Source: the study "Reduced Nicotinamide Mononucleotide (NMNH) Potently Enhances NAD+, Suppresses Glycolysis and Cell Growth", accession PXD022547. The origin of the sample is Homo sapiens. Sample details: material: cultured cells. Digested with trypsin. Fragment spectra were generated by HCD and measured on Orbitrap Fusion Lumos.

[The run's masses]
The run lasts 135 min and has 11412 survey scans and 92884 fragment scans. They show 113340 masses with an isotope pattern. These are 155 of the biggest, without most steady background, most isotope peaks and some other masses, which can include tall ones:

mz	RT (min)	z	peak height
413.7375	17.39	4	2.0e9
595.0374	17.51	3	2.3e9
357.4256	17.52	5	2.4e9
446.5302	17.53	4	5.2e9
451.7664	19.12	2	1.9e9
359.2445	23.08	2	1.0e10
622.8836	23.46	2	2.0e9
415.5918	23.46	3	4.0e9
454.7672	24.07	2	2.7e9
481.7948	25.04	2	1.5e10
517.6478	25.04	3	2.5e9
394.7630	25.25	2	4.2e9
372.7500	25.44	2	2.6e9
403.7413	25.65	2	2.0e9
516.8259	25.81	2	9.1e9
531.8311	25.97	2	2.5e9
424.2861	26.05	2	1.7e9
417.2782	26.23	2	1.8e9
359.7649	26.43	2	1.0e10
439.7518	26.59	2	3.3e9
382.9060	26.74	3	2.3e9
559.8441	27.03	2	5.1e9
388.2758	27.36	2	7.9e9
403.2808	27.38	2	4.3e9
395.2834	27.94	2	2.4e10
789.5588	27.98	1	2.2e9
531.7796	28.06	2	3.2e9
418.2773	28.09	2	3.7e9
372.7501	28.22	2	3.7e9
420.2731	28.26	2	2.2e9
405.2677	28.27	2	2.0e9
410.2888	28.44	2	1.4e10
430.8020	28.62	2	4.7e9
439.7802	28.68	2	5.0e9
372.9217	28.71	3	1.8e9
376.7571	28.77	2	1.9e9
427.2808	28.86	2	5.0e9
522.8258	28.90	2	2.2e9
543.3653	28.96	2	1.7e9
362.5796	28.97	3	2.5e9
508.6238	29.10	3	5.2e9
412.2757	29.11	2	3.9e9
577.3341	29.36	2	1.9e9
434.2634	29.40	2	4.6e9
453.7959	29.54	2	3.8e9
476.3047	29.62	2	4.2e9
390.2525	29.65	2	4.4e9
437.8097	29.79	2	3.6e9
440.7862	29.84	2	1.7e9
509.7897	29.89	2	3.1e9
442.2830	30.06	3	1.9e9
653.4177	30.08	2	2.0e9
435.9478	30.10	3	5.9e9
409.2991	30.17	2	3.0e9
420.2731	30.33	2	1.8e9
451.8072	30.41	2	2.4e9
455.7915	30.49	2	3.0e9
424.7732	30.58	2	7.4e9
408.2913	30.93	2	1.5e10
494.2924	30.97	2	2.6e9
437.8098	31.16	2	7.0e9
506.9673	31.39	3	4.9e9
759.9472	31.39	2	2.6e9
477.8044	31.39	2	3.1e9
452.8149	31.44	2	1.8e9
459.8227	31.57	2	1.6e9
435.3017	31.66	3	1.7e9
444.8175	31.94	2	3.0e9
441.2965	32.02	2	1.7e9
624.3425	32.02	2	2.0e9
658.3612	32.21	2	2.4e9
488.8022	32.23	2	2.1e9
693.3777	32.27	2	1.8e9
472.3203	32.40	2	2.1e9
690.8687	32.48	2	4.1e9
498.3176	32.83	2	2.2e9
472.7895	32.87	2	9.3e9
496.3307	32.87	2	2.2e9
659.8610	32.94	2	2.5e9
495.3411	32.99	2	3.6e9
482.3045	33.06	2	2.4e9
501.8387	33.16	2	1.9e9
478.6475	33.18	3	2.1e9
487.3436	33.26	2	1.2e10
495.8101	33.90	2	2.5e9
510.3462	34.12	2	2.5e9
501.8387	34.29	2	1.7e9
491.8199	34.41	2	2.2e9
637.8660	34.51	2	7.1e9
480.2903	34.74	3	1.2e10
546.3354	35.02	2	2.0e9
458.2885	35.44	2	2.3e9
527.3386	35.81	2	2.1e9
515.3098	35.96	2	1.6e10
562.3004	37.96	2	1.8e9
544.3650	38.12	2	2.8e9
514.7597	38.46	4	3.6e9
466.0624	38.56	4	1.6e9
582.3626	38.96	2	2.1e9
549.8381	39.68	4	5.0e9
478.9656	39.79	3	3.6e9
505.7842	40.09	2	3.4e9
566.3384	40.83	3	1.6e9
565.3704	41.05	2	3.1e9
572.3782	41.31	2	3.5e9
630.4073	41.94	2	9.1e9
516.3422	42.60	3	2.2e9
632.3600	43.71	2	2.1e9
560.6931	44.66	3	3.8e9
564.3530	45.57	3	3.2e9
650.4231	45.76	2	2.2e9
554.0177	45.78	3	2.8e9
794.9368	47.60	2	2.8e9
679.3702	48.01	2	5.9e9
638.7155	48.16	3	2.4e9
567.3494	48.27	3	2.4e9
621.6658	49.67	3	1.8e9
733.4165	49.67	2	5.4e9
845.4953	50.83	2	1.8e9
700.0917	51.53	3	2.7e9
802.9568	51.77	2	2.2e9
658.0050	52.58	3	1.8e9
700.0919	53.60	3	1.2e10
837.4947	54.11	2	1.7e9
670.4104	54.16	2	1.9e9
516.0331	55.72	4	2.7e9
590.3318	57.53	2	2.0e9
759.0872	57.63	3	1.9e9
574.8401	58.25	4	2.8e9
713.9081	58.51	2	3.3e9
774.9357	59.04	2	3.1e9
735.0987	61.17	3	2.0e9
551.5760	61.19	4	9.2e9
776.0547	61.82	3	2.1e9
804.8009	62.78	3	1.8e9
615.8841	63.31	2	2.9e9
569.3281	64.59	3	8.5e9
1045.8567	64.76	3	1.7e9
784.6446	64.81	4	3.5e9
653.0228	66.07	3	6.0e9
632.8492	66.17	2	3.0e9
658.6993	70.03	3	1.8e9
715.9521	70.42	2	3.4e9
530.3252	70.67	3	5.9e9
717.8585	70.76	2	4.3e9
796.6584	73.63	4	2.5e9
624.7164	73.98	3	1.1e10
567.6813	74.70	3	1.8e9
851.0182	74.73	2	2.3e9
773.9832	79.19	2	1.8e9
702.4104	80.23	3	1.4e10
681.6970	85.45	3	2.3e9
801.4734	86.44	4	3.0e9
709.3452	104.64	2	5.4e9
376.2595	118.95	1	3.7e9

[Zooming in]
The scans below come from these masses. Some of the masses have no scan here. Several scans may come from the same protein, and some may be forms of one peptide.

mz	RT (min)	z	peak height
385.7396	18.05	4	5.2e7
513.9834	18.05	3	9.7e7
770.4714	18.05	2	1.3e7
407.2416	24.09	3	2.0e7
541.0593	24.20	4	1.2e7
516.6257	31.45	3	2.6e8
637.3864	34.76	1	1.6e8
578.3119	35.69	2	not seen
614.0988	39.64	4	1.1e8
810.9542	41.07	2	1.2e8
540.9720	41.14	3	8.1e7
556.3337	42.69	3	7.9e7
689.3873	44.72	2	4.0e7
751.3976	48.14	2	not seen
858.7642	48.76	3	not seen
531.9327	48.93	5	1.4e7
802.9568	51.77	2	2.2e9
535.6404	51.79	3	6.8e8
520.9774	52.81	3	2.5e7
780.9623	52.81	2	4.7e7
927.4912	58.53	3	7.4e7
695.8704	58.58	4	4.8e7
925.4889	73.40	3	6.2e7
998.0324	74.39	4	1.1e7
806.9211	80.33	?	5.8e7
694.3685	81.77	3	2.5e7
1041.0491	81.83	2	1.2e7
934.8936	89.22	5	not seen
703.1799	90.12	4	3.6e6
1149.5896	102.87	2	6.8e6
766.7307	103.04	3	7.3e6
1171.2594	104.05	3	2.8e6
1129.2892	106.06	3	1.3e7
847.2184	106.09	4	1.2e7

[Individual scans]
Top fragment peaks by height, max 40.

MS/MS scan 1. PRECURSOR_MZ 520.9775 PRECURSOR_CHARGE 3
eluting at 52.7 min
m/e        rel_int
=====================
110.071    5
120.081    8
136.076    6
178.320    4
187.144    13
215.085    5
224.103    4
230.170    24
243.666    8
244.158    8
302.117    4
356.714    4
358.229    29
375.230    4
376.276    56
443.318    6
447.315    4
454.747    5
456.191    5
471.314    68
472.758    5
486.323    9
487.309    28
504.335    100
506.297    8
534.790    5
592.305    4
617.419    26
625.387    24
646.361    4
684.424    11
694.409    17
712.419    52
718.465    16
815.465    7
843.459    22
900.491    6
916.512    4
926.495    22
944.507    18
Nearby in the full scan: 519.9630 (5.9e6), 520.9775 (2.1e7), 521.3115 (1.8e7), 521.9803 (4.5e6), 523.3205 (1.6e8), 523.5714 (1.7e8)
Match: [TMT6plex]-QLPGSMTIQK[TMT6plex], high, 99%
From: Tubulin-specific chaperone E (TBCE, Q15813)
Marked peaks:
- y1+, 376.276
- y2+, 504.335
- y3+, 617.419
- y4+, 718.465
- b1+, 358.229
- b2+, 471.314
- b4+, 625.387
- b5+, 712.419
- b6+, 843.459
- b7+, 944.507
- y2-H2O+, 486.323
- y2-NH3+, 487.309
- y2-NH3++, 244.158
- b5-H2O+, 694.409
- b7-H2O+, 926.495
- a2+, 443.318
- a5+, 684.424
- a6+, 815.465
- a7+, 916.512
- whole tag, 230.170

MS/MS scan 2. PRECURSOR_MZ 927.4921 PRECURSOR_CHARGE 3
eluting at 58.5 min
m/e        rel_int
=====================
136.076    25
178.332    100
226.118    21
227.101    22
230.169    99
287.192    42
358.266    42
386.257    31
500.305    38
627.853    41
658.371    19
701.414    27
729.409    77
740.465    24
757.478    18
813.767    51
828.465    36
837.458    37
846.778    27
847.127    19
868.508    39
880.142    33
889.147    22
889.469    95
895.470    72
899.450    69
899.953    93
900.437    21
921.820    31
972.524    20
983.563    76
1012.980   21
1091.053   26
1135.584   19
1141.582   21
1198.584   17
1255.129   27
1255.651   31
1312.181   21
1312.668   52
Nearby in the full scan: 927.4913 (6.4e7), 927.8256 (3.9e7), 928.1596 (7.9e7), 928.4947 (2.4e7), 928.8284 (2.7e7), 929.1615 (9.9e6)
Match: [TMT6plex]-GVNTGAVGSYIYDRDPEGK[TMT6plex]VQP, high, 99%
From: Cysteine-rich protein 2 (CRIP2, P52943)
Marked peaks:
- y5+, 757.478
- y7+, 983.563
- y9++, 627.853
- b1+, 287.192
- b2+, 386.257
- b3+, 500.305
- b5+, 658.371
- b6+, 729.409
- b7+, 828.465
- b9+, 972.524
- b10+, 1135.584
- b15++, 899.450
- y2-H2O+, 226.118
- y2-NH3+, 227.101
- y5-NH3+, 740.465
- y6-H2O+, 868.508
- a2+, 358.266
- a6+, 701.414
- prec-NH3+++, 921.820
- Imm-Y, 136.076
- whole tag, 230.169
- b15++ iso1, 899.953

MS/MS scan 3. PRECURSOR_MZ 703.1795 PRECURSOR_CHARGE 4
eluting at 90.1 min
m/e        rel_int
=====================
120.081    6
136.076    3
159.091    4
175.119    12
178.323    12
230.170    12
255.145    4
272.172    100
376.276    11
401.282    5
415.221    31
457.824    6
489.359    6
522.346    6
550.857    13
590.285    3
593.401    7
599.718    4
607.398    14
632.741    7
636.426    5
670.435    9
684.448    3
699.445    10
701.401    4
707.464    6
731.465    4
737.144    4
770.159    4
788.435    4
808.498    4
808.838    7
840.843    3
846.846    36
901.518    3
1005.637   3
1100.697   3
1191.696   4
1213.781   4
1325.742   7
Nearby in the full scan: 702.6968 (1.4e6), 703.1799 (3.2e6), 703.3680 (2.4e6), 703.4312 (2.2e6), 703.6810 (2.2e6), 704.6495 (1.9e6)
Match: [TMT6plex]-TK[TMT6plex]LIEGLPEK[TMT6plex]VLSLVDDPR, high, 99%
From: Large ribosomal subunit protein mL37 (MRPL37, Q9BZE1)
Marked peaks:
- y1+, 175.119
- y2+, 272.172
- b3++, 401.282
- b4++, 457.824
- b5++, 522.346
- b6+, 1100.697
- b6++, 550.857
- b7+, 1213.781
- b7++, 607.398
- b10+++, 599.718
- b11+++, 632.741
- b12+++, 670.435
- b13+++, 699.445
- b14+++, 737.144
- b15+++, 770.159
- b16+++, 808.498
- b17+++, 846.846
- y2-NH3+, 255.145
- whole tag, 230.170
- b16+++ iso1, 808.838

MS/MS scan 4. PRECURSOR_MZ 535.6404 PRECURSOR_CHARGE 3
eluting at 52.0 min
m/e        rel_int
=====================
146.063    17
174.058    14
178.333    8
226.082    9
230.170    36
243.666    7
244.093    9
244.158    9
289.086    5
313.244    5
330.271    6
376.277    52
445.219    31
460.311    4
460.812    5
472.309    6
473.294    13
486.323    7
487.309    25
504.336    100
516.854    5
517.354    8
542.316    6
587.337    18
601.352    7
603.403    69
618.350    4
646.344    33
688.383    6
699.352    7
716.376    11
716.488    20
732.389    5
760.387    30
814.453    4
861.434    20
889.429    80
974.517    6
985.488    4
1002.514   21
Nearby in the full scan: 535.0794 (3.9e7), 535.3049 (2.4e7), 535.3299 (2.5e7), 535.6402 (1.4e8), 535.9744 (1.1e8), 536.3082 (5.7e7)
Match: [Acetyl]-MDK[TMT6plex]NELVQK[TMT6plex], high, 99%
From: 14-3-3 protein zeta/delta (YWHAZ, P63104)
Marked peaks:
- y1+, 376.277
- y2+, 504.336
- y3+, 603.403
- y4+, 716.488
- b1+, 174.058
- b2+, 289.086
- b3+, 646.344
- b4+, 760.387
- b5+, 889.429
- b5++, 445.219
- b6+, 1002.514
- y2-H2O+, 486.323
- y2-NH3+, 487.309
- y2-NH3++, 244.158
- b6-NH3+, 985.488
- a1+, 146.063
- a3+, 618.350
- a4+, 732.389
- a5+, 861.434
- a6+, 974.517
- NE-H2O internal, 226.082
- NE internal, 244.093
- K[TMT6plex]N internal, 472.309
- DK[TMT6plex] internal, 473.294
- DK[TMT6plex]N internal, 587.337
- K[TMT6plex]NE internal, 601.352
- DK[TMT6plex]NE internal, 716.376
- whole tag, 230.170

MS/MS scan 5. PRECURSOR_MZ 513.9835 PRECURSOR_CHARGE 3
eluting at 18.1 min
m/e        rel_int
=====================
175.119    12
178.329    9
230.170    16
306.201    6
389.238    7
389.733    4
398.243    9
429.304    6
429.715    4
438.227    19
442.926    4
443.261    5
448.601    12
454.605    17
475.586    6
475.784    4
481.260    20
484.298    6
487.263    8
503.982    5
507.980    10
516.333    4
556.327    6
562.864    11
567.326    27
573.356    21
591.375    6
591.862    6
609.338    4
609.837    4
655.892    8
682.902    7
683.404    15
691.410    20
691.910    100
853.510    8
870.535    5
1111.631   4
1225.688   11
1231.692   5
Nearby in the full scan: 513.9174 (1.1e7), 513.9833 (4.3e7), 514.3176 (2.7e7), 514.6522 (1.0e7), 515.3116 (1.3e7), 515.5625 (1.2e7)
Match: K[TMT6plex]ASGPPK[TMT6plex]GPSR, medium, 80%; else [TMT6plex]-KASGPPK[TMT6plex]GPSR, very low, 10%
From: Cysteine-rich protein 2 (CRIP2, P52943)
Marked peaks for the first candidate:
- y1+, 175.119
- y6+, 870.535
- y7++, 484.298
- y9+, 1111.631
- y9++, 556.327
- b2+, 429.304
- b3+, 516.333
- b4+, 573.356
- b7++, 562.864
- b8++, 591.375
- y6-NH3+, 853.510
- y7-NH3++, 475.784
- prec-H2O+++, 507.980
- whole tag, 230.170

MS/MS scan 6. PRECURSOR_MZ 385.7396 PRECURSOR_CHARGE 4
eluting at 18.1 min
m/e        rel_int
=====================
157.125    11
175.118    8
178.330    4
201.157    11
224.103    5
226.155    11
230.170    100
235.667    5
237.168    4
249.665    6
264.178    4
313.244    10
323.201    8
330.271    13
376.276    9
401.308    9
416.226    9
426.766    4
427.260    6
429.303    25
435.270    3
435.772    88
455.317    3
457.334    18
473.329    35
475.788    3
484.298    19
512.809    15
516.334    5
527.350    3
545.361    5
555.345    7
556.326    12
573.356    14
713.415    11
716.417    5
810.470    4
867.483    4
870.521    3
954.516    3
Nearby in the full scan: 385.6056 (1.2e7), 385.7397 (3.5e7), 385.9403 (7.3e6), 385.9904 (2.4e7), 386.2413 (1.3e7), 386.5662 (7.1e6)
Match: K[TMT6plex]ASGPPK[TMT6plex]GPSR, fairly high, 95%
From: Cysteine-rich protein 2 (CRIP2, P52943)
Marked peaks:
- y1+, 175.118
- y4+, 416.226
- y6++, 435.772
- y7++, 484.298
- y7+++, 323.201
- y8++, 512.809
- y9++, 556.326
- b2+, 429.303
- b3+, 516.334
- b4+, 573.356
- y6-H2O++, 426.766
- y6-NH3++, 427.260
- y7-NH3++, 475.788
- b3-H2O++, 249.665
- b4-H2O+, 555.345
- a1+, 330.271
- a2+, 401.308
- a4+, 545.361
- PK[TMT6plex] internal, 455.317
- whole tag, 230.170

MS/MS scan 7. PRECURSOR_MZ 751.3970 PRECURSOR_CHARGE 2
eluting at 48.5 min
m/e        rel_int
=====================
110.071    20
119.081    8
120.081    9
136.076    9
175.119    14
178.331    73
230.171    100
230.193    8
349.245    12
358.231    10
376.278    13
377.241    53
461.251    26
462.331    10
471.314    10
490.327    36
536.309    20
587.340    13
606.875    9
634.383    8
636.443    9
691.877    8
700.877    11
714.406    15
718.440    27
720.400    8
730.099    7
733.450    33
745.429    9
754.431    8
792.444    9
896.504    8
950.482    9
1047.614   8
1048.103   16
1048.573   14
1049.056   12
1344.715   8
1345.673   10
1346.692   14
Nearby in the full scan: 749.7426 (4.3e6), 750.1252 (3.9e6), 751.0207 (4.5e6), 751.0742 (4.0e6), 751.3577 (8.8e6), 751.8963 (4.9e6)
Match: [TMT6plex]-SMNWYNK[TMT6plex]T, low, 55%; else something unlisted, low, 45%
From: Glycerol kinase 5 (GK5, Q6ZS86), if the peptide is right
Marked peaks:
- y4+, 754.431
- b7++, 691.877
- Imm-Y, 136.076
- whole tag, 230.171

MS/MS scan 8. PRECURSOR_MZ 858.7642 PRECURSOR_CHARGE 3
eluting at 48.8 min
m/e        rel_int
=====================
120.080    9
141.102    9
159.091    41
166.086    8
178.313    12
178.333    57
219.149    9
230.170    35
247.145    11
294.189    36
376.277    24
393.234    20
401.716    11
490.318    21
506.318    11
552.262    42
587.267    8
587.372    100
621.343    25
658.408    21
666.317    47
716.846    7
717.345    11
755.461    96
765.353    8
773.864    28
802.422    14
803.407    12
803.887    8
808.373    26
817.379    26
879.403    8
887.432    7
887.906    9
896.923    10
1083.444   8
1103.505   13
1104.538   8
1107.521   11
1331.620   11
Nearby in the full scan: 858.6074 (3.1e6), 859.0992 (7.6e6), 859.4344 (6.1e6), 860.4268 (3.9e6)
Match: [TMT6plex]-TRAEDEGDLDTNSWPAPNK[TMT6plex], high, 99%
From: Nonsense-mediated mRNA decay factor SMG8 (SMG8, Q8ND04)
Marked peaks:
- y1+, 376.277
- y2+, 490.318
- y3+, 587.372
- y3++, 294.189
- y4+, 658.408
- y5+, 755.461
- b5+, 802.422
- b5++, 401.716
- b8++, 552.262
- b10+, 1331.620
- b10++, 666.317
- b11++, 716.846
- b12++, 773.864
- b13++, 817.379
- b12-NH3++, 765.353
- b13-H2O++, 808.373
- Imm-W, 159.091
- whole tag, 230.170
- b11++ iso1, 717.345

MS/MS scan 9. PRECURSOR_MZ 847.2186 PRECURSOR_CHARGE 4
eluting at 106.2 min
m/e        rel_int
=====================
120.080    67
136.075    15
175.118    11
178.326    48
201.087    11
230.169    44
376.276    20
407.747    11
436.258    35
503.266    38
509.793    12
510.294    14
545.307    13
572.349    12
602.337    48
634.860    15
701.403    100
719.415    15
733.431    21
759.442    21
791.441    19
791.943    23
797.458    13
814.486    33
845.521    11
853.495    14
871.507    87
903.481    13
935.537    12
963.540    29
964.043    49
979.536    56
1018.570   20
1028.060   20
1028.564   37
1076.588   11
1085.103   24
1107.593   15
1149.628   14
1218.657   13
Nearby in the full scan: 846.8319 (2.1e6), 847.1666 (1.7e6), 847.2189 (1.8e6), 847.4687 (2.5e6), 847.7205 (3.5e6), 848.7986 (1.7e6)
Match: [TMT6plex]-ASDVVLGFAELEGYLQK[TMT6plex]QPYFGAVIGR, high, 99%
From: Galactose mutarotase (GALM, Q96C23)
Marked peaks:
- y1+, 175.118
- y6+, 572.349
- y7+, 719.415
- y9+, 979.536
- y10+, 1107.593
- y13++, 853.495
- y15++, 963.540
- y16++, 1028.060
- b3+, 503.266
- b4+, 602.337
- b5+, 701.403
- b6+, 814.486
- b7+, 871.507
- b8+, 1018.570
- b10+, 1218.657
- AE internal, 201.087
- Imm-F, 120.080
- Imm-Y, 136.075
- whole tag, 230.169
- y15++ iso1, 964.043
- y16++ iso1, 1028.564

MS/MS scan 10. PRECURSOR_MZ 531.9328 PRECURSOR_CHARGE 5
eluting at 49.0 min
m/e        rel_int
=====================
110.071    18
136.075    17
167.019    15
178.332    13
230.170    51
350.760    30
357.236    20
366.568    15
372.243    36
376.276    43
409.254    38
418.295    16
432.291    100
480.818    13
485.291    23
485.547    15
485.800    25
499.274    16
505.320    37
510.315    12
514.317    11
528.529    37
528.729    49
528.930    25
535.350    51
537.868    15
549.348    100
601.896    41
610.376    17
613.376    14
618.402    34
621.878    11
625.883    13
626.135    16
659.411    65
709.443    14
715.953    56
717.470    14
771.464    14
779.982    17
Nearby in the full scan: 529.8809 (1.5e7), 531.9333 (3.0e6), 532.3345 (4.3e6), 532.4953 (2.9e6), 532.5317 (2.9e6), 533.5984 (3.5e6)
Match: [TMT6plex]-IK[TMT6plex]YPHQLDQK[TMT6plex]VLEK[TMT6plex], high, 99%
From: Tubulin-specific chaperone E (TBCE, Q15813)
Marked peaks:
- y1+, 376.276
- y2+, 505.320
- y3+, 618.402
- y4+, 717.470
- y5++, 537.868
- y6++, 601.896
- y7++, 659.411
- y8++, 715.953
- y9++, 779.982
- b2++, 350.760
- b3++, 432.291
- b4++, 480.818
- b5++, 549.348
- b5+++, 366.568
- b6++, 613.376
- b6+++, 409.254
- b8+++, 485.291
- y9-NH3++, 771.464
- prec-NH3^5, 528.529
- Imm-H, 110.071
- Imm-Y, 136.075
- whole tag, 230.170
- prec-NH3^5 iso1, 528.729
- prec-NH3^5 iso2, 528.930

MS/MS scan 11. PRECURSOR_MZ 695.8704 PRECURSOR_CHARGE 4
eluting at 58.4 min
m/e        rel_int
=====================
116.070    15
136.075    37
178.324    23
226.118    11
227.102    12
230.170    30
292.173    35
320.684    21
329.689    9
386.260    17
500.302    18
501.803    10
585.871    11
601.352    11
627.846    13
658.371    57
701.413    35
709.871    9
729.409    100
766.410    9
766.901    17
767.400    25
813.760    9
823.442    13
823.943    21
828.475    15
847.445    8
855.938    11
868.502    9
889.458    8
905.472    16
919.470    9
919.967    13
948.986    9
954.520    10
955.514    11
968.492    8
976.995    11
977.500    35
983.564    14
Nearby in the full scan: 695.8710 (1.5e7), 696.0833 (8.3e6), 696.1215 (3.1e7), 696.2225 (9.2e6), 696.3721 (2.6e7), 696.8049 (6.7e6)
Same neutral mass as scan 2, in a different charge state and at about the same time. Recurring here: that scan's b2+, b3+, b5+, b6+, b7+, y7+ and y9++.
Match: [TMT6plex]-GVNTGAVGSYIYDRDPEGK[TMT6plex]VQP, high, 99%
From: Cysteine-rich protein 2 (CRIP2, P52943)
Marked peaks:
- y1+, 116.070
- y7+, 983.564
- y9++, 627.846
- y11++, 766.901
- y12++, 823.442
- y15++, 976.995
- b2+, 386.260
- b3+, 500.302
- b4+, 601.352
- b5+, 658.371
- b6+, 729.409
- b7+, 828.475
- y2-H2O+, 226.118
- y2-NH3+, 227.102
- y6-H2O+, 868.502
- y15-NH3++, 968.492
- b9-H2O+, 954.520
- b9-NH3+, 955.514
- a6+, 701.413
- Imm-Y, 136.075
- whole tag, 230.170
- y11++ iso1, 767.400
- y12++ iso1, 823.943

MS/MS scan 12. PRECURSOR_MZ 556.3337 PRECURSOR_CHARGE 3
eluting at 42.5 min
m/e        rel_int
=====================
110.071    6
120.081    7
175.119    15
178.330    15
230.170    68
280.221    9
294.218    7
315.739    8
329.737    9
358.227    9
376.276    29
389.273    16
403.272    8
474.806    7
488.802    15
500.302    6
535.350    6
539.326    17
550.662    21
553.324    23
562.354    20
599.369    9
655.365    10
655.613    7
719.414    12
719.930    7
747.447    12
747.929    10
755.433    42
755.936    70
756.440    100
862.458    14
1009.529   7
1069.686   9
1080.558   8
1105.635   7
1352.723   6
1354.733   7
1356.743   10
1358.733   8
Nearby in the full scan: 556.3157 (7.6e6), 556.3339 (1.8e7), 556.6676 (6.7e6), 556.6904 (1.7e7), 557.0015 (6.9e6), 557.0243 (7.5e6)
Match: [TMT6plex]-K[TMT6plex]AFGNEWK[TMT6plex], high, 99%
From: Tubulin-specific chaperone E (TBCE, Q15813)
Marked peaks:
- y1+, 376.276
- y2+, 562.354
- y5+, 862.458
- y6+, 1009.529
- y7+, 1080.558
- b1++, 294.218
- b2++, 329.737
- b3++, 403.272
- b5++, 488.802
- b6+, 1105.635
- b6++, 553.324
- prec-NH3+++, 550.662
- Imm-F, 120.081
- whole tag, 230.170

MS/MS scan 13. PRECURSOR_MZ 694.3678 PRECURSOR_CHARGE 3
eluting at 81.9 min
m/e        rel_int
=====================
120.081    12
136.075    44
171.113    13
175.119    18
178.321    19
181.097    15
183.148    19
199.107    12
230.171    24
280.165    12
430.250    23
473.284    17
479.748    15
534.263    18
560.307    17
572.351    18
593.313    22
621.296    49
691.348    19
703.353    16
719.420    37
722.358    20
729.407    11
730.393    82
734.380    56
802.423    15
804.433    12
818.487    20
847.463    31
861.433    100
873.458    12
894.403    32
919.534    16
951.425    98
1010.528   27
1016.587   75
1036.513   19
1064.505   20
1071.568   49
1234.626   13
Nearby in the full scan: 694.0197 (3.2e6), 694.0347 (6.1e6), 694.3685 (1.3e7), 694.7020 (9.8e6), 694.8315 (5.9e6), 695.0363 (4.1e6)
Match: [TMT6plex]-ALNSDMPLYILSSSQGR, high, 99%
From: Nonsense-mediated mRNA decay factor SMG8 (SMG8, Q8ND04)
Marked peaks:
- y1+, 175.119
- y5+, 534.263
- y6+, 621.296
- y7+, 734.380
- y8+, 847.463
- y9+, 1010.528
- b5+, 730.393
- b6+, 861.433
- b8+, 1071.568
- b9+, 1234.626
- Imm-Y, 136.075
- whole tag, 230.171
Likely also present: [TMT6plex]-AEYEGDGIPTVFVAVAGR, charge 3, m/z 694.03; its peaks: b2+ 430.250, y5+ 473.284, y6+ 572.351, b3+ 593.313, y7+ 719.420, b4+ 722.358, y8+ 818.487, b6+ 894.403, y9+ 919.534, b7+ 951.425, y10+ 1016.587, b8+ 1064.505

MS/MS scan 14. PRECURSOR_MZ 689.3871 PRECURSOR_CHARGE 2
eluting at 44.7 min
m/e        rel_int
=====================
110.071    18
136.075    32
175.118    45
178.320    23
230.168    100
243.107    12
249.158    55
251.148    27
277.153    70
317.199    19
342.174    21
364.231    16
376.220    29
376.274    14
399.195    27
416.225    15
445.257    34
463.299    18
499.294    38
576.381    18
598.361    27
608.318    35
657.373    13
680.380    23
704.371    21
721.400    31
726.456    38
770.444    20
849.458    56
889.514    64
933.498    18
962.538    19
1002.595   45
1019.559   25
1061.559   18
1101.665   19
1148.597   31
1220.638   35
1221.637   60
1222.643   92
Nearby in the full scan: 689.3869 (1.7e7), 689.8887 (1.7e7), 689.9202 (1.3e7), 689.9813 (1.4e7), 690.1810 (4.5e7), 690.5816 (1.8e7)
Match: [TMT6plex]-SQYLQLGPSR, high, 99%
From: CREB-regulated transcription coactivator 1 (CRTC1, Q6UUV9)
Marked peaks:
- y1+, 175.118
- y4+, 416.225
- y7+, 770.444
- y8+, 933.498
- y9+, 1061.559
- b1+, 317.199
- b2+, 445.257
- b3+, 608.318
- b4+, 721.400
- b5+, 849.458
- b6+, 962.538
- b7+, 1019.559
- y3-NH3+, 342.174
- y4-NH3+, 399.195
- b4-NH3+, 704.371
- prec-H2O++, 680.380
- Imm-Y, 136.075
- whole tag, 230.168

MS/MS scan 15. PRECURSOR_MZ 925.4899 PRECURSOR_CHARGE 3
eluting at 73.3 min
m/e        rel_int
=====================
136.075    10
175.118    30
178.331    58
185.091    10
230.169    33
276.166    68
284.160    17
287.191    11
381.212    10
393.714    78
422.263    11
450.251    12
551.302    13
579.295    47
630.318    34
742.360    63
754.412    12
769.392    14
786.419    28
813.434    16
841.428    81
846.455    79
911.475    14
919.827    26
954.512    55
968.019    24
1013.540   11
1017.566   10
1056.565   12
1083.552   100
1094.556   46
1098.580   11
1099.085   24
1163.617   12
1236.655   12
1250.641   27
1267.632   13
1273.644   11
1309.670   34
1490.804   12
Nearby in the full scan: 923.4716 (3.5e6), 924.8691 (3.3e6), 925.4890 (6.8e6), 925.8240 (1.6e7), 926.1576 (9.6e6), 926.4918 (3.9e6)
Match: [TMT6plex]-GYEYVLEPSPVSLPLDRPQETR, high, 99%
From: RCC1-like G exchanging factor-like protein (RCC1L, Q96I51)
Marked peaks:
- y1+, 175.118
- y2+, 276.166
- y5+, 630.318
- y6+, 786.419
- y6++, 393.714
- y13++, 754.412
- y15++, 846.455
- y19++, 1098.580
- b1+, 287.191
- b2+, 450.251
- b3+, 579.295
- b4+, 742.360
- b5+, 841.428
- b6+, 954.512
- b7+, 1083.552
- b9+, 1267.632
- y6-NH3+, 769.392
- y9-NH3+, 1094.556
- a2+, 422.263
- a3+, 551.302
- a5+, 813.434
- PS internal, 185.091
- SPV internal, 284.160
- PSPV internal, 381.212
- Imm-Y, 136.075
- whole tag, 230.169
- y19++ iso1, 1099.085

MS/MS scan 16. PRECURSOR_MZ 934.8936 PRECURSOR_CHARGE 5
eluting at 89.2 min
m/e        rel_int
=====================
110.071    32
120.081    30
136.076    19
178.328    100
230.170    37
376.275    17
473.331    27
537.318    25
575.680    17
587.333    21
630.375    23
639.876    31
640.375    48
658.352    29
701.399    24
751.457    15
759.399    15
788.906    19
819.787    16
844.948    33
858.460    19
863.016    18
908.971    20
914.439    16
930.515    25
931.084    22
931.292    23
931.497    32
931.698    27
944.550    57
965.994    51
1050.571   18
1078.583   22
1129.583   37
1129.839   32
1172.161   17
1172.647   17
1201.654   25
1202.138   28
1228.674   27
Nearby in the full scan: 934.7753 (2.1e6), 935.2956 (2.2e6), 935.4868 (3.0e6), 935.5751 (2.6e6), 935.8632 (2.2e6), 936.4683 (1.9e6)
Match: [TMT6plex]-NSGVPDDIFK[TMT6plex]LDDLSVLDLSHNQLTEC[Carbamidomethyl]PRELENAK[TMT6plex] at M+1, low, 60%; else something unlisted, low, 40%
From: Protein flightless-1 homolog (FLII, Q13045), if the peptide is right
Marked peaks:
- y1+, 376.275
- y12++, 844.948
- y13++, 908.971
- y14++, 965.994
- b4+, 587.333
- b7+, 914.439
- b18++, 1201.654
- b16-H2O++, 1078.583
- prec-H2O^5, 931.084
- prec-NH3^5, 931.292
- K[TMT6plex]LDD internal, 701.399
- Imm-H, 110.071
- Imm-F, 120.081
- whole tag, 230.170
- prec-NH3^5 iso1, 931.497
- prec-NH3^5 iso2, 931.698

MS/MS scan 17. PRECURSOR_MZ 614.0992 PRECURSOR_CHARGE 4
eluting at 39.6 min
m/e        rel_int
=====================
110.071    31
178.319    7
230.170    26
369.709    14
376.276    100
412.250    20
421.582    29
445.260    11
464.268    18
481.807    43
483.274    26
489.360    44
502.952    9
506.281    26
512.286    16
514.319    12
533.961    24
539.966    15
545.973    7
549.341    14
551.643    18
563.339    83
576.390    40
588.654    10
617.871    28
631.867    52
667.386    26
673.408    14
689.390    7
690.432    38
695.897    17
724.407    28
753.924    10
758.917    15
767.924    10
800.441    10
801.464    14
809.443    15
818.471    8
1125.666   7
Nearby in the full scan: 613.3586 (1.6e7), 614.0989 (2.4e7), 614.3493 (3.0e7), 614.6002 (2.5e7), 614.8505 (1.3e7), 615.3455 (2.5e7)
Match: [TMT6plex]-FK[TMT6plex]VEYHAGGSTQNSIK[TMT6plex], high, 99%
From: Adenosine kinase (ADK, P55263)
Marked peaks:
- y1+, 376.276
- y2+, 489.360
- y3+, 576.390
- y4+, 690.432
- b4++, 481.807
- b5+, 1125.666
- b5++, 563.339
- b6++, 631.867
- b6+++, 421.582
- b7++, 667.386
- b7+++, 445.260
- b8++, 695.897
- b8+++, 464.268
- b9++, 724.407
- b9+++, 483.274
- b10++, 767.924
- b10+++, 512.286
- b11+++, 545.973
- b12+++, 588.654
- y4-NH3+, 673.408
- y5-NH3+, 801.464
- b10-H2O++, 758.917
- b11-H2O++, 809.443
- Imm-H, 110.071
- whole tag, 230.170

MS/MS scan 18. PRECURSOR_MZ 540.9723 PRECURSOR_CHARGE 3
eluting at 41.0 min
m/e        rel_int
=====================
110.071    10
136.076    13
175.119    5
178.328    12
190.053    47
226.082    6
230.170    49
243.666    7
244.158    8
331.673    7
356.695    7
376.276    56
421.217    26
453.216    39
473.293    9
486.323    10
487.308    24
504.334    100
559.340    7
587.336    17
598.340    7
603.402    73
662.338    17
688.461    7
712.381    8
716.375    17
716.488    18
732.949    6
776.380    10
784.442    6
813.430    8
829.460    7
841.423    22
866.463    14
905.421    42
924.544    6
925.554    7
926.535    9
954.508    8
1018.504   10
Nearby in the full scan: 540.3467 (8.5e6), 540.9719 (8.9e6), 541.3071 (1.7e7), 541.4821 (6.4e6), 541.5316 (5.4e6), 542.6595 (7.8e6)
Compared with scan 4, this peptide measures about 16.00 Da heavier. Shared peaks include scan 4's y1+, y2+, y3+ and y4+. Moved by the same mass, divided by the ion's charge: that scan's b1+ to 190.053, b3+ to 662.338, b4+ to 776.380, b5+ to 905.421, b5++ to 453.216.
Match: [Acetyl]-M[Oxidation]DK[TMT6plex]NELVQK[TMT6plex], high, 99%
From: 14-3-3 protein zeta/delta (YWHAZ, P63104)
Marked peaks:
- y1+, 376.276
- y2+, 504.334
- y3+, 603.402
- y4+, 716.488
- b1+, 190.053
- b3+, 662.338
- b3++, 331.673
- b4+, 776.380
- b5+, 905.421
- b5++, 453.216
- b6+, 1018.504
- y2-H2O+, 486.323
- y2-NH3+, 487.308
- y2-NH3++, 244.158
- b3-CH4SO+, 598.340
- b4-CH4SO+, 712.381
- b5-CH4SO+, 841.423
- b6-CH4SO+, 954.508
- DK[TMT6plex] internal, 473.293
- DK[TMT6plex]N internal, 587.336
- DK[TMT6plex]NE internal, 716.375
- whole tag, 230.170

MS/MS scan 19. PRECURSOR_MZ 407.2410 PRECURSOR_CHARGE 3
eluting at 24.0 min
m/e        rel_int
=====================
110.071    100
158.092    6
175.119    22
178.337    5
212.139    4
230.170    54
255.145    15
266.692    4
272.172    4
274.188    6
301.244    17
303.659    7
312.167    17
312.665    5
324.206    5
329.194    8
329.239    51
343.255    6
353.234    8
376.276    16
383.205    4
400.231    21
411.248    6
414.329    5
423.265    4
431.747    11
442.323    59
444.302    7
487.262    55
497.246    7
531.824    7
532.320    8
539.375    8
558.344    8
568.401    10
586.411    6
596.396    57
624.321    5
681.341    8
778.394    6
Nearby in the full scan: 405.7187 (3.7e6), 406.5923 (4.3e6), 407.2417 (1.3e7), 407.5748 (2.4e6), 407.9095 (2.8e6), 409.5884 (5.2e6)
Match: [TMT6plex]-VLPGHSAGPR, high, 99%
From: Endoglin (ENG, P17813)
Marked peaks:
- y1+, 175.119
- y2+, 272.172
- y3+, 329.194
- y4+, 400.231
- y5+, 487.262
- y6+, 624.321
- y6++, 312.665
- y7+, 681.341
- y8+, 778.394
- b1+, 329.239
- b2+, 442.323
- b3+, 539.375
- b4+, 596.396
- y1-NH3+, 158.092
- y2-NH3+, 255.145
- y3-NH3+, 312.167
- y4-NH3+, 383.205
- y6-H2O++, 303.659
- a1+, 301.244
- a2+, 414.329
- a4+, 568.401
- Imm-H, 110.071
- whole tag, 230.170

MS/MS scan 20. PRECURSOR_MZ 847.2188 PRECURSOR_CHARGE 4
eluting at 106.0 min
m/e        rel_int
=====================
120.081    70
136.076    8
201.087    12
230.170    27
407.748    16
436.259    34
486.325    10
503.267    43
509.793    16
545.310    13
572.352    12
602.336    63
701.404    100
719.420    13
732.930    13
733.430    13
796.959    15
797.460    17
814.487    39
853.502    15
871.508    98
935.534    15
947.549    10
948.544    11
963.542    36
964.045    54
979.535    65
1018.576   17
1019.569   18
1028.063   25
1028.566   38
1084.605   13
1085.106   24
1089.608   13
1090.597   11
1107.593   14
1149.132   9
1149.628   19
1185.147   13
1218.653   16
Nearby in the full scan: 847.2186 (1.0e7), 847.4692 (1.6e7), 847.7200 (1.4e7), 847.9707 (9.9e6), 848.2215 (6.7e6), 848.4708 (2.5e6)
Same precursor as scan 9 and at about the same time. Recurring here: scan 9's b10+, y6+, y7+, y9+, y10+, y13++, y15++ and y16++.
Match: [TMT6plex]-ASDVVLGFAELEGYLQK[TMT6plex]QPYFGAVIGR, high, 99%
From: Galactose mutarotase (GALM, Q96C23)
Marked peaks:
- y6+, 572.352
- y7+, 719.420
- y9+, 979.535
- y10+, 1107.593
- y11++, 732.930
- y12++, 796.959
- y13++, 853.502
- y15++, 963.542
- y16++, 1028.063
- y17++, 1084.605
- y18++, 1149.132
- b3+, 503.267
- b4+, 602.336
- b5+, 701.404
- b6+, 814.487
- b7+, 871.508
- b8+, 1018.576
- b9+, 1089.608
- b10+, 1218.653
- AE internal, 201.087
- QK[TMT6plex] internal, 486.325
- Imm-F, 120.081
- Imm-Y, 136.076
- whole tag, 230.170
- y11++ iso1, 733.430
- y12++ iso1, 797.460
- y15++ iso1, 964.045
- y16++ iso1, 1028.566
- y17++ iso1, 1085.106
- y18++ iso1, 1149.628

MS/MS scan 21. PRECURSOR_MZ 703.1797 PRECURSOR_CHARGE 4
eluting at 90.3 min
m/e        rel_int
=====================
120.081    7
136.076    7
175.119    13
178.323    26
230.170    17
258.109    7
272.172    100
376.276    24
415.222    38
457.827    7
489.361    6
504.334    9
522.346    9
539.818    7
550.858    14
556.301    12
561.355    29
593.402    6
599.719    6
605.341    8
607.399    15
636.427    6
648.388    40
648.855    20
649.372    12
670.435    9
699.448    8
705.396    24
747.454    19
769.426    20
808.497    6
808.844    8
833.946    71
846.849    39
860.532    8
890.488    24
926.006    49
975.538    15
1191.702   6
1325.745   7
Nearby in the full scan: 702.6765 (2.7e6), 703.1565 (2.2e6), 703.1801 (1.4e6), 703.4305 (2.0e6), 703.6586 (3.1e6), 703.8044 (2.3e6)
Same precursor as scan 3 and at about the same time. Recurring here: scan 3's b6++, b7++, b10+++, b12+++, b13+++, b17+++, y1+ and y2+.
Match: [TMT6plex]-TK[TMT6plex]LIEGLPEK[TMT6plex]VLSLVDDPR, high, 99%
From: Large ribosomal subunit protein mL37 (MRPL37, Q9BZE1)
Marked peaks:
- y1+, 175.119
- y2+, 272.172
- b4++, 457.827
- b5++, 522.346
- b6++, 550.858
- b7++, 607.399
- b10+++, 599.719
- b12+++, 670.435
- b13+++, 699.448
- b17+++, 846.849
- SLVD internal, 415.222
- whole tag, 230.170

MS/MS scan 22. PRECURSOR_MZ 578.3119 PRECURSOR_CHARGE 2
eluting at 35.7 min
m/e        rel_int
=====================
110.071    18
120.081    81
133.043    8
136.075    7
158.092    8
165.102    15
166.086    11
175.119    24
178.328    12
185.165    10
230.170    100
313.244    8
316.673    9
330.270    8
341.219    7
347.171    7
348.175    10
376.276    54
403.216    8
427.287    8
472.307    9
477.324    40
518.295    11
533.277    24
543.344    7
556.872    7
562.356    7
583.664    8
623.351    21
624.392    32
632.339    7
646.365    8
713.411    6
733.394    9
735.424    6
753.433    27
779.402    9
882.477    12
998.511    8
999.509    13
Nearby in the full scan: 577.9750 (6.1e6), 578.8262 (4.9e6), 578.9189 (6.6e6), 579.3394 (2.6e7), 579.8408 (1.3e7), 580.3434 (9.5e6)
Match: [TMT6plex]-STDISTFR, high, 98%
From: GH3 domain-containing protein (GHDC, Q8N2G8)
Marked peaks:
- y1+, 175.119
- y5+, 623.351
- b3+, 533.277
- b4+, 646.365
- b5+, 733.394
- y1-NH3+, 158.092
- Imm-F, 120.081
- whole tag, 230.170

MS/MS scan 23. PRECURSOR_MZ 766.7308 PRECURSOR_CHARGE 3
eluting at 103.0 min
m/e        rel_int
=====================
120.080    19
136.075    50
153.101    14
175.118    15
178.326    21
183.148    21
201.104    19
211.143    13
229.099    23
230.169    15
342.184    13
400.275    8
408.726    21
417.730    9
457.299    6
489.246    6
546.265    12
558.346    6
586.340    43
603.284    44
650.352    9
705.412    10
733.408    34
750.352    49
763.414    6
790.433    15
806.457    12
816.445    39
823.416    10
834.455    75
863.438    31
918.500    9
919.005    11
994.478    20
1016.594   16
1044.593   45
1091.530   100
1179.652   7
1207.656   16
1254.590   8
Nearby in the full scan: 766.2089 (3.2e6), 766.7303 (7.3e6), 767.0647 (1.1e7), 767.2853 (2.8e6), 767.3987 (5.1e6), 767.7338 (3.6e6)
Match: [TMT6plex]-GLGEFTPLYPMLFGGGQER, high, 99%
From: Selenocysteine lyase (SCLY, Q96I15)
Marked peaks:
- y1+, 175.118
- y4+, 489.246
- y5+, 546.265
- y6+, 603.284
- y7+, 750.352
- y8+, 863.438
- y9+, 994.478
- y10+, 1091.530
- y11+, 1254.590
- b2+, 400.275
- b3+, 457.299
- b4+, 586.340
- b5+, 733.408
- b6+, 834.455
- b8+, 1044.593
- b9+, 1207.656
- b6-H2O+, 816.445
- a4+, 558.346
- a5+, 705.412
- a6+, 806.457
- a8+, 1016.594
- PL-CO internal, 183.148
- PM-CO internal, 201.104
- PL internal, 211.143
- PM internal, 229.099
- PML internal, 342.184
- Imm-F, 120.080
- Imm-Y, 136.075
- whole tag, 230.169

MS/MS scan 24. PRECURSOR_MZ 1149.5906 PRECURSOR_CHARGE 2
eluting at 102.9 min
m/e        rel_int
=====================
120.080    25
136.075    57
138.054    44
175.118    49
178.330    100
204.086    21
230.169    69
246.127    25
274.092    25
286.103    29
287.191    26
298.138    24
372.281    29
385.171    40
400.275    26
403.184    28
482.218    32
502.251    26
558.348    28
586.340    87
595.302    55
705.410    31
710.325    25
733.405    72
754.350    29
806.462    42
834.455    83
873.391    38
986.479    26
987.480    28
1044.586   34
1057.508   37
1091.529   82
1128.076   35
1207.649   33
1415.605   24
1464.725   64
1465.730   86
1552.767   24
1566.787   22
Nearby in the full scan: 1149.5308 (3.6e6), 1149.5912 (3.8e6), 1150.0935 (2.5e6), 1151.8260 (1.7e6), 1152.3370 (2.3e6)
The same neutral mass as scan 23, in a different charge state and at about the same time. The peaks in common include scan 23's b2+, b4+, b5+, b6+, b8+, b9+, y1+ and y10+.
Match: [TMT6plex]-GLGEFTPLYPMLFGGGQER, fairly high, 90%
From: Selenocysteine lyase (SCLY, Q96I15)
Marked peaks:
- y1+, 175.118
- y10+, 1091.529
- y13+, 1464.725
- b1+, 287.191
- b2+, 400.275
- b4+, 586.340
- b5+, 733.405
- b6+, 834.455
- b8+, 1044.586
- b9+, 1207.649
- a2+, 372.281
- a5+, 705.410
- a6+, 806.462
- Imm-F, 120.080
- Imm-Y, 136.075
- whole tag, 230.169
- y13+ iso1, 1465.730

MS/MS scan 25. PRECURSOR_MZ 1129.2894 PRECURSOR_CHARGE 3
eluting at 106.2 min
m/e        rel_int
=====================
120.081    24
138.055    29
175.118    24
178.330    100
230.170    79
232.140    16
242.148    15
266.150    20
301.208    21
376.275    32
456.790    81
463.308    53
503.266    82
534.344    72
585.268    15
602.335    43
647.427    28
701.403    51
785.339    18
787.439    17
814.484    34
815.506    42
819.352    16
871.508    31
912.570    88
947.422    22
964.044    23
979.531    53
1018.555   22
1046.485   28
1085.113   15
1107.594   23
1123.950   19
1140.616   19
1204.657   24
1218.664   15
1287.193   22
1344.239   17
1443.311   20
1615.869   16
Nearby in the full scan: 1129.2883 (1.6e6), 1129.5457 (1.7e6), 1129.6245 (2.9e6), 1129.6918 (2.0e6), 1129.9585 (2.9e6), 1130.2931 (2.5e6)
Same neutral mass as scan 20, at another charge and at about the same time. Recurring here: scan 20's b3+, b4+, b5+, b6+, b7+, b10+, y9+ and y10+.
Match: [TMT6plex]-ASDVVLGFAELEGYLQK[TMT6plex]QPYFGAVIGR, fairly high, 90%
From: Galactose mutarotase (GALM, Q96C23)
Marked peaks:
- y1+, 175.118
- y2+, 232.140
- y9+, 979.531
- y10+, 1107.594
- b1+, 301.208
- b3+, 503.266
- b4+, 602.335
- b5+, 701.403
- b6+, 814.484
- b7+, 871.508
- b10+, 1218.664
- y18-NH3++, 1140.616
- Imm-F, 120.081
- whole tag, 230.170

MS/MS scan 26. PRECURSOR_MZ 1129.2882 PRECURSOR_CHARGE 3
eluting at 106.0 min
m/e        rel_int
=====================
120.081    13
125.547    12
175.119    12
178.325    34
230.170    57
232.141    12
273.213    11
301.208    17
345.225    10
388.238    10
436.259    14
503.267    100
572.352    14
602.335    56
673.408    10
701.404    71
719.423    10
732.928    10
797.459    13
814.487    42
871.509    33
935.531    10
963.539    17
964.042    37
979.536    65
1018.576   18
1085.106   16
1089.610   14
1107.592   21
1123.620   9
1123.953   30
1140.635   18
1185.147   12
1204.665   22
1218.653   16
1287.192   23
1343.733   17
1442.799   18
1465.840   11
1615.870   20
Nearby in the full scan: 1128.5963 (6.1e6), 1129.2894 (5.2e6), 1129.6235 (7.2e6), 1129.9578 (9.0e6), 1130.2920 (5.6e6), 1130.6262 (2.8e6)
The same neutral mass as scan 9, in a different charge state and at about the same time. Shared peaks include that scan's b8+, b10+, y1+, y6+, y7+, y9+, y10+ and y15++.
Match: [TMT6plex]-ASDVVLGFAELEGYLQK[TMT6plex]QPYFGAVIGR, high, 99%
From: Galactose mutarotase (GALM, Q96C23)
Marked peaks:
- y1+, 175.119
- y2+, 232.141
- y3+, 345.225
- y6+, 572.352
- y7+, 719.423
- y9+, 979.536
- y10+, 1107.592
- y11++, 732.928
- y15++, 963.539
- b1+, 301.208
- b2+, 388.238
- b3+, 503.267
- b4+, 602.335
- b5+, 701.404
- b6+, 814.487
- b7+, 871.509
- b8+, 1018.576
- b9+, 1089.610
- b10+, 1218.653
- a1+, 273.213
- a5+, 673.408
- prec-NH3+++, 1123.620
- Imm-F, 120.081
- whole tag, 230.170
- y15++ iso1, 964.042
- prec-NH3+++ iso1, 1123.953

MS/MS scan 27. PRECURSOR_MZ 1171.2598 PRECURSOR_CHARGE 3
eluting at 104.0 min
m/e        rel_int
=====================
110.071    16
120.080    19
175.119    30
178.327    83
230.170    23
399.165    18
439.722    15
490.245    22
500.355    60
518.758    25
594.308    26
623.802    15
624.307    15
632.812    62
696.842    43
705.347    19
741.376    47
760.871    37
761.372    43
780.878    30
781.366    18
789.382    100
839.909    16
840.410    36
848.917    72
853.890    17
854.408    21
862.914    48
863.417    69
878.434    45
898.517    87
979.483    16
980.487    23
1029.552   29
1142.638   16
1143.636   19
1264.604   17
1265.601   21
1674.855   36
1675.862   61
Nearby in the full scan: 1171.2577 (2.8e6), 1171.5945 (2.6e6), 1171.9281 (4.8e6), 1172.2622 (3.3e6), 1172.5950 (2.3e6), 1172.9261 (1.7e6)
Match: [TMT6plex]-SYNFHTGLDQQGFIPGTNYLMPWDIVIR, high, 99%
From: Nonsense-mediated mRNA decay factor SMG8 (SMG8, Q8ND04)
Marked peaks:
- y1+, 175.119
- y4+, 500.355
- y7+, 898.517
- y8+, 1029.552
- y9+, 1142.638
- y14+, 1674.855
- b3+, 594.308
- b4+, 741.376
- b5+, 878.434
- b5++, 439.722
- b6+, 979.483
- b6++, 490.245
- b7++, 518.758
- b9+, 1264.604
- b9++, 632.812
- b10++, 696.842
- b11++, 760.871
- b12++, 789.382
- b13++, 862.914
- b9-H2O++, 623.802
- b13-NH3++, 854.408
- PWD internal, 399.165
- Imm-H, 110.071
- Imm-F, 120.080
- whole tag, 230.170
- b9-H2O++ iso1, 624.307
- b11++ iso1, 761.372
- b13++ iso1, 863.417
- y9+ iso1, 1143.636
- b9+ iso1, 1265.601
- y14+ iso1, 1675.862

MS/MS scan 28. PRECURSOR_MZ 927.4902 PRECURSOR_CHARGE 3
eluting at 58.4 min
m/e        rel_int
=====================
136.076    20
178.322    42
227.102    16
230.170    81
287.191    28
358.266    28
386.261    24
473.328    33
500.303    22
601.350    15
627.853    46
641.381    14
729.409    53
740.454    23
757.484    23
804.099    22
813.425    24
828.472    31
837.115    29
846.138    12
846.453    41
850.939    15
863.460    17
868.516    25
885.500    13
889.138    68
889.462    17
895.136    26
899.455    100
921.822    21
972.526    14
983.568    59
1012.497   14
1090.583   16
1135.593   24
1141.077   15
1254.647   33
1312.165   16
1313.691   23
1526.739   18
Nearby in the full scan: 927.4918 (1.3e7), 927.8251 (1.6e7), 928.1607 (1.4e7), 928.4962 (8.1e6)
The same neutral mass as scan 11, at another charge and at about the same time. Shared peaks include that scan's b2+, b3+, b4+, b6+, b7+, y7+ and y9++.
Match: [TMT6plex]-GVNTGAVGSYIYDRDPEGK[TMT6plex]VQP, high, 99%
From: Cysteine-rich protein 2 (CRIP2, P52943)
Marked peaks:
- y5+, 757.484
- y7+, 983.568
- y9++, 627.853
- y19++, 1141.077
- b1+, 287.191
- b2+, 386.261
- b3+, 500.303
- b4+, 601.350
- b6+, 729.409
- b7+, 828.472
- b8+, 885.500
- b9+, 972.526
- b10+, 1135.593
- b13+, 1526.739
- b15++, 899.455
- b17++, 1012.497
- y2-NH3+, 227.102
- y5-NH3+, 740.454
- y6-H2O+, 868.516
- a2+, 358.266
- prec-NH3+++, 921.822
- PEGK[TMT6plex] internal, 641.381
- Imm-Y, 136.076
- whole tag, 230.170

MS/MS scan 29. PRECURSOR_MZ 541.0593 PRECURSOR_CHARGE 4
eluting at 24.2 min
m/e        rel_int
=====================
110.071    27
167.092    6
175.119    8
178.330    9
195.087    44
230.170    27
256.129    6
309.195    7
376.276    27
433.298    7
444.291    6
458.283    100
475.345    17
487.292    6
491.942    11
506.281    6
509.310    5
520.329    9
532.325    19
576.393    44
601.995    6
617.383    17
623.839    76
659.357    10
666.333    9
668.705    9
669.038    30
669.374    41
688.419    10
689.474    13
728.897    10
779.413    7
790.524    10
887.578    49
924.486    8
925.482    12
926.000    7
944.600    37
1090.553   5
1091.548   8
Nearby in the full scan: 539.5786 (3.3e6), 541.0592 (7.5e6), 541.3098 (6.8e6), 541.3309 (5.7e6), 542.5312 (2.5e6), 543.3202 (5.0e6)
Match: [TMT6plex]-K[TMT6plex]QEESADARAPSGK[TMT6plex], high, 99%
From: Protein flightless-1 homolog (FLII, Q13045)
Marked peaks:
- y1+, 376.276
- y2+, 433.298
- y3+, 520.329
- y4+, 617.383
- y4++, 309.195
- y5+, 688.419
- y7++, 458.283
- b4++, 487.292
- b7++, 623.839
- b8++, 659.357
- b9+++, 491.942
- b9-NH3++, 728.897
- APS internal, 256.129
- whole tag, 230.170

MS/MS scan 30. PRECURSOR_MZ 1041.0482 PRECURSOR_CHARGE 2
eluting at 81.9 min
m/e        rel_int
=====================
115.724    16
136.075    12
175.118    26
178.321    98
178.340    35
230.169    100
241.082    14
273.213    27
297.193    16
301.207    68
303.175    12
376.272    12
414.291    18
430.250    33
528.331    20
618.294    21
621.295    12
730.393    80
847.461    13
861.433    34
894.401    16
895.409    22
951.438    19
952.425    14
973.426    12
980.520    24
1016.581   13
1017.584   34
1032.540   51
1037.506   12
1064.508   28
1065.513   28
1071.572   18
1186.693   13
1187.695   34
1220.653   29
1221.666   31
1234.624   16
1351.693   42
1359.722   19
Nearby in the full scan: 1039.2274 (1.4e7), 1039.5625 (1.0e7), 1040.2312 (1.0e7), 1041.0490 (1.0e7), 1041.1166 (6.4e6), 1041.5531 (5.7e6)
The same neutral mass as scan 13, in a different charge state and at about the same time. The peaks in common include scan 13's b5+, b6+, b8+, b9+, y1+, y6+ and y8+.
Match: [TMT6plex]-ALNSDMPLYILSSSQGR, high, 99%
From: Nonsense-mediated mRNA decay factor SMG8 (SMG8, Q8ND04)
Marked peaks:
- y1+, 175.118
- y6+, 621.295
- y8+, 847.461
- y11+, 1220.653
- y12+, 1351.693
- b1+, 301.207
- b2+, 414.291
- b3+, 528.331
- b5+, 730.393
- b6+, 861.433
- b8+, 1071.572
- b9+, 1234.624
- a1+, 273.213
- prec-NH3++, 1032.540
- Imm-Y, 136.075
- whole tag, 230.169
- y11+ iso1, 1221.666
Likely also present: [TMT6plex]-AEYEGDGIPTVFVAVAGR, charge 2, m/z 1040.55; its peaks: y3+ 303.175, b2+ 430.250, b6+ 894.401, y10+ 1016.581, b8+ 1064.508, y12+ 1186.693

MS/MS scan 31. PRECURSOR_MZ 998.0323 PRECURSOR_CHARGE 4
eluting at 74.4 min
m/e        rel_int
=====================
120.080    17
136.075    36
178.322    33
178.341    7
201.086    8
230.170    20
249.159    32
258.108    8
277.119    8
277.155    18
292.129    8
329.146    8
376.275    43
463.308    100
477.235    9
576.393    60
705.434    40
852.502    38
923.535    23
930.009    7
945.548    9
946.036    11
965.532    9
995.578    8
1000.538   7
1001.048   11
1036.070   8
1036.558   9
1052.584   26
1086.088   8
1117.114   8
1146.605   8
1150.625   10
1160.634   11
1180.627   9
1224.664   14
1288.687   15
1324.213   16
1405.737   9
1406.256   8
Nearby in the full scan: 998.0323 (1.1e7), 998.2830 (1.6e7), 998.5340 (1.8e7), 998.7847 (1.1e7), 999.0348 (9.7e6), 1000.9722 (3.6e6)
Match: YLAEVAAGDDK[TMT6plex]K[TMT6plex]GIVDQSQQAYQEAFEISK[TMT6plex], fairly high, 90%
From: 14-3-3 protein zeta/delta (YWHAZ, P63104)
Marked peaks:
- y1+, 376.275
- y2+, 463.308
- y3+, 576.393
- y4+, 705.434
- y5+, 852.502
- y6+, 923.535
- y7+, 1052.584
- b2+, 277.155
- b4+, 477.235
- b14++, 945.548
- a2+, 249.159
- AE internal, 201.086
- QE internal, 258.108
- FE internal, 277.119
- YQ internal, 292.129
- QEA internal, 329.146
- Imm-F, 120.080
- Imm-Y, 136.075
- whole tag, 230.170

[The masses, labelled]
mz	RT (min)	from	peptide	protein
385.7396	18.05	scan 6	K[TMT6plex]ASGPPK[TMT6plex]GPSR	CRIP2
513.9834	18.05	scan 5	K[TMT6plex]ASGPPK[TMT6plex]GPSR (site uncertain)	CRIP2
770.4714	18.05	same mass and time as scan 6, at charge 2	K[TMT6plex]ASGPPK[TMT6plex]GPSR	CRIP2
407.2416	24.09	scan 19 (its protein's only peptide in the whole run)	[TMT6plex]-VLPGHSAGPR	ENG (rests on one peptide)
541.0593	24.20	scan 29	[TMT6plex]-K[TMT6plex]QEESADARAPSGK[TMT6plex]	FLII
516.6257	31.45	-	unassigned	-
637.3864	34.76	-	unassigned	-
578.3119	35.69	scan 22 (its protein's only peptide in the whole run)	[TMT6plex]-STDISTFR	GHDC (rests on one peptide)
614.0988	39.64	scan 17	[TMT6plex]-FK[TMT6plex]VEYHAGGSTQNSIK[TMT6plex]	ADK
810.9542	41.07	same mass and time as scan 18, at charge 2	[Acetyl]-M[Oxidation]DK[TMT6plex]NELVQK[TMT6plex]	YWHAZ
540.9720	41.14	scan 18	[Acetyl]-M[Oxidation]DK[TMT6plex]NELVQK[TMT6plex]	YWHAZ
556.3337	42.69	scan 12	[TMT6plex]-K[TMT6plex]AFGNEWK[TMT6plex]	TBCE
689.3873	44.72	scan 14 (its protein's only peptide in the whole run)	[TMT6plex]-SQYLQLGPSR	CRTC1 (rests on one peptide)
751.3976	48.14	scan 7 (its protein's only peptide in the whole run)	[TMT6plex]-SMNWYNK[TMT6plex]T (uncertain)	GK5, if the peptide is right (rests on one peptide)
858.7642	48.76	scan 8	[TMT6plex]-TRAEDEGDLDTNSWPAPNK[TMT6plex]	SMG8
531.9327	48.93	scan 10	[TMT6plex]-IK[TMT6plex]YPHQLDQK[TMT6plex]VLEK[TMT6plex]	TBCE
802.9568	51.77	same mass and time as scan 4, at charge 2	[Acetyl]-MDK[TMT6plex]NELVQK[TMT6plex]	YWHAZ
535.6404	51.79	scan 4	[Acetyl]-MDK[TMT6plex]NELVQK[TMT6plex]	YWHAZ
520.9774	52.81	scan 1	[TMT6plex]-QLPGSMTIQK[TMT6plex]	TBCE
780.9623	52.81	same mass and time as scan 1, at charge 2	[TMT6plex]-QLPGSMTIQK[TMT6plex]	TBCE
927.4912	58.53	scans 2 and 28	[TMT6plex]-GVNTGAVGSYIYDRDPEGK[TMT6plex]VQP	CRIP2
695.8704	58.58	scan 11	[TMT6plex]-GVNTGAVGSYIYDRDPEGK[TMT6plex]VQP	CRIP2
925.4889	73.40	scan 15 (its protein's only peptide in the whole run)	[TMT6plex]-GYEYVLEPSPVSLPLDRPQETR	RCC1L (rests on one peptide)
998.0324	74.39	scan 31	YLAEVAAGDDK[TMT6plex]K[TMT6plex]GIVDQSQQAYQEAFEISK[TMT6plex]	YWHAZ
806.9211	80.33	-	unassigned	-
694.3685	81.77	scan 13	[TMT6plex]-ALNSDMPLYILSSSQGR	SMG8
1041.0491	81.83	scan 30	[TMT6plex]-ALNSDMPLYILSSSQGR	SMG8
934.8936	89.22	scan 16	[TMT6plex]-NSGVPDDIFK[TMT6plex]LDDLSVLDLSHNQLTEC[Carbamidomethyl]PRELENAK[TMT6plex] at M+1 (uncertain)	FLII, if the peptide is right
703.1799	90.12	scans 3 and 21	[TMT6plex]-TK[TMT6plex]LIEGLPEK[TMT6plex]VLSLVDDPR	MRPL37
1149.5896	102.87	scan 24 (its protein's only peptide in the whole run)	[TMT6plex]-GLGEFTPLYPMLFGGGQER	SCLY (rests on one peptide)
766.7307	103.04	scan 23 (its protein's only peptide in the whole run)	[TMT6plex]-GLGEFTPLYPMLFGGGQER	SCLY (rests on one peptide)
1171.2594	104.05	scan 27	[TMT6plex]-SYNFHTGLDQQGFIPGTNYLMPWDIVIR	SMG8
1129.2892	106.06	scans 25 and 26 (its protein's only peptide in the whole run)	[TMT6plex]-ASDVVLGFAELEGYLQK[TMT6plex]QPYFGAVIGR	GALM (rests on one peptide)
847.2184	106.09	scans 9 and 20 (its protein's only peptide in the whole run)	[TMT6plex]-ASDVVLGFAELEGYLQK[TMT6plex]QPYFGAVIGR	GALM (rests on one peptide)

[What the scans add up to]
- Scans 1, 10 and 12: 3 peptides of Tubulin-specific chaperone E (TBCE, Q15813). These scans cover residues 387-394 and 450-473 of its 527 residues.
- Scans 2, 5, 6, 11 and 28: 2 peptides of Cysteine-rich protein 2 (CRIP2, P52943). These scans cover residues 102-112 and 187-208 of its 208 residues.
- Scans 4, 18 and 31: 2 peptides of 14-3-3 protein zeta/delta (YWHAZ, P63104). These scans cover residues 1-9 and 128-157 of its 245 residues.
- Scans 8, 13, 27 and 30: 3 peptides of Nonsense-mediated mRNA decay factor SMG8 (SMG8, Q8ND04). These scans cover residues 776-822 and 882-898 of its 991 residues.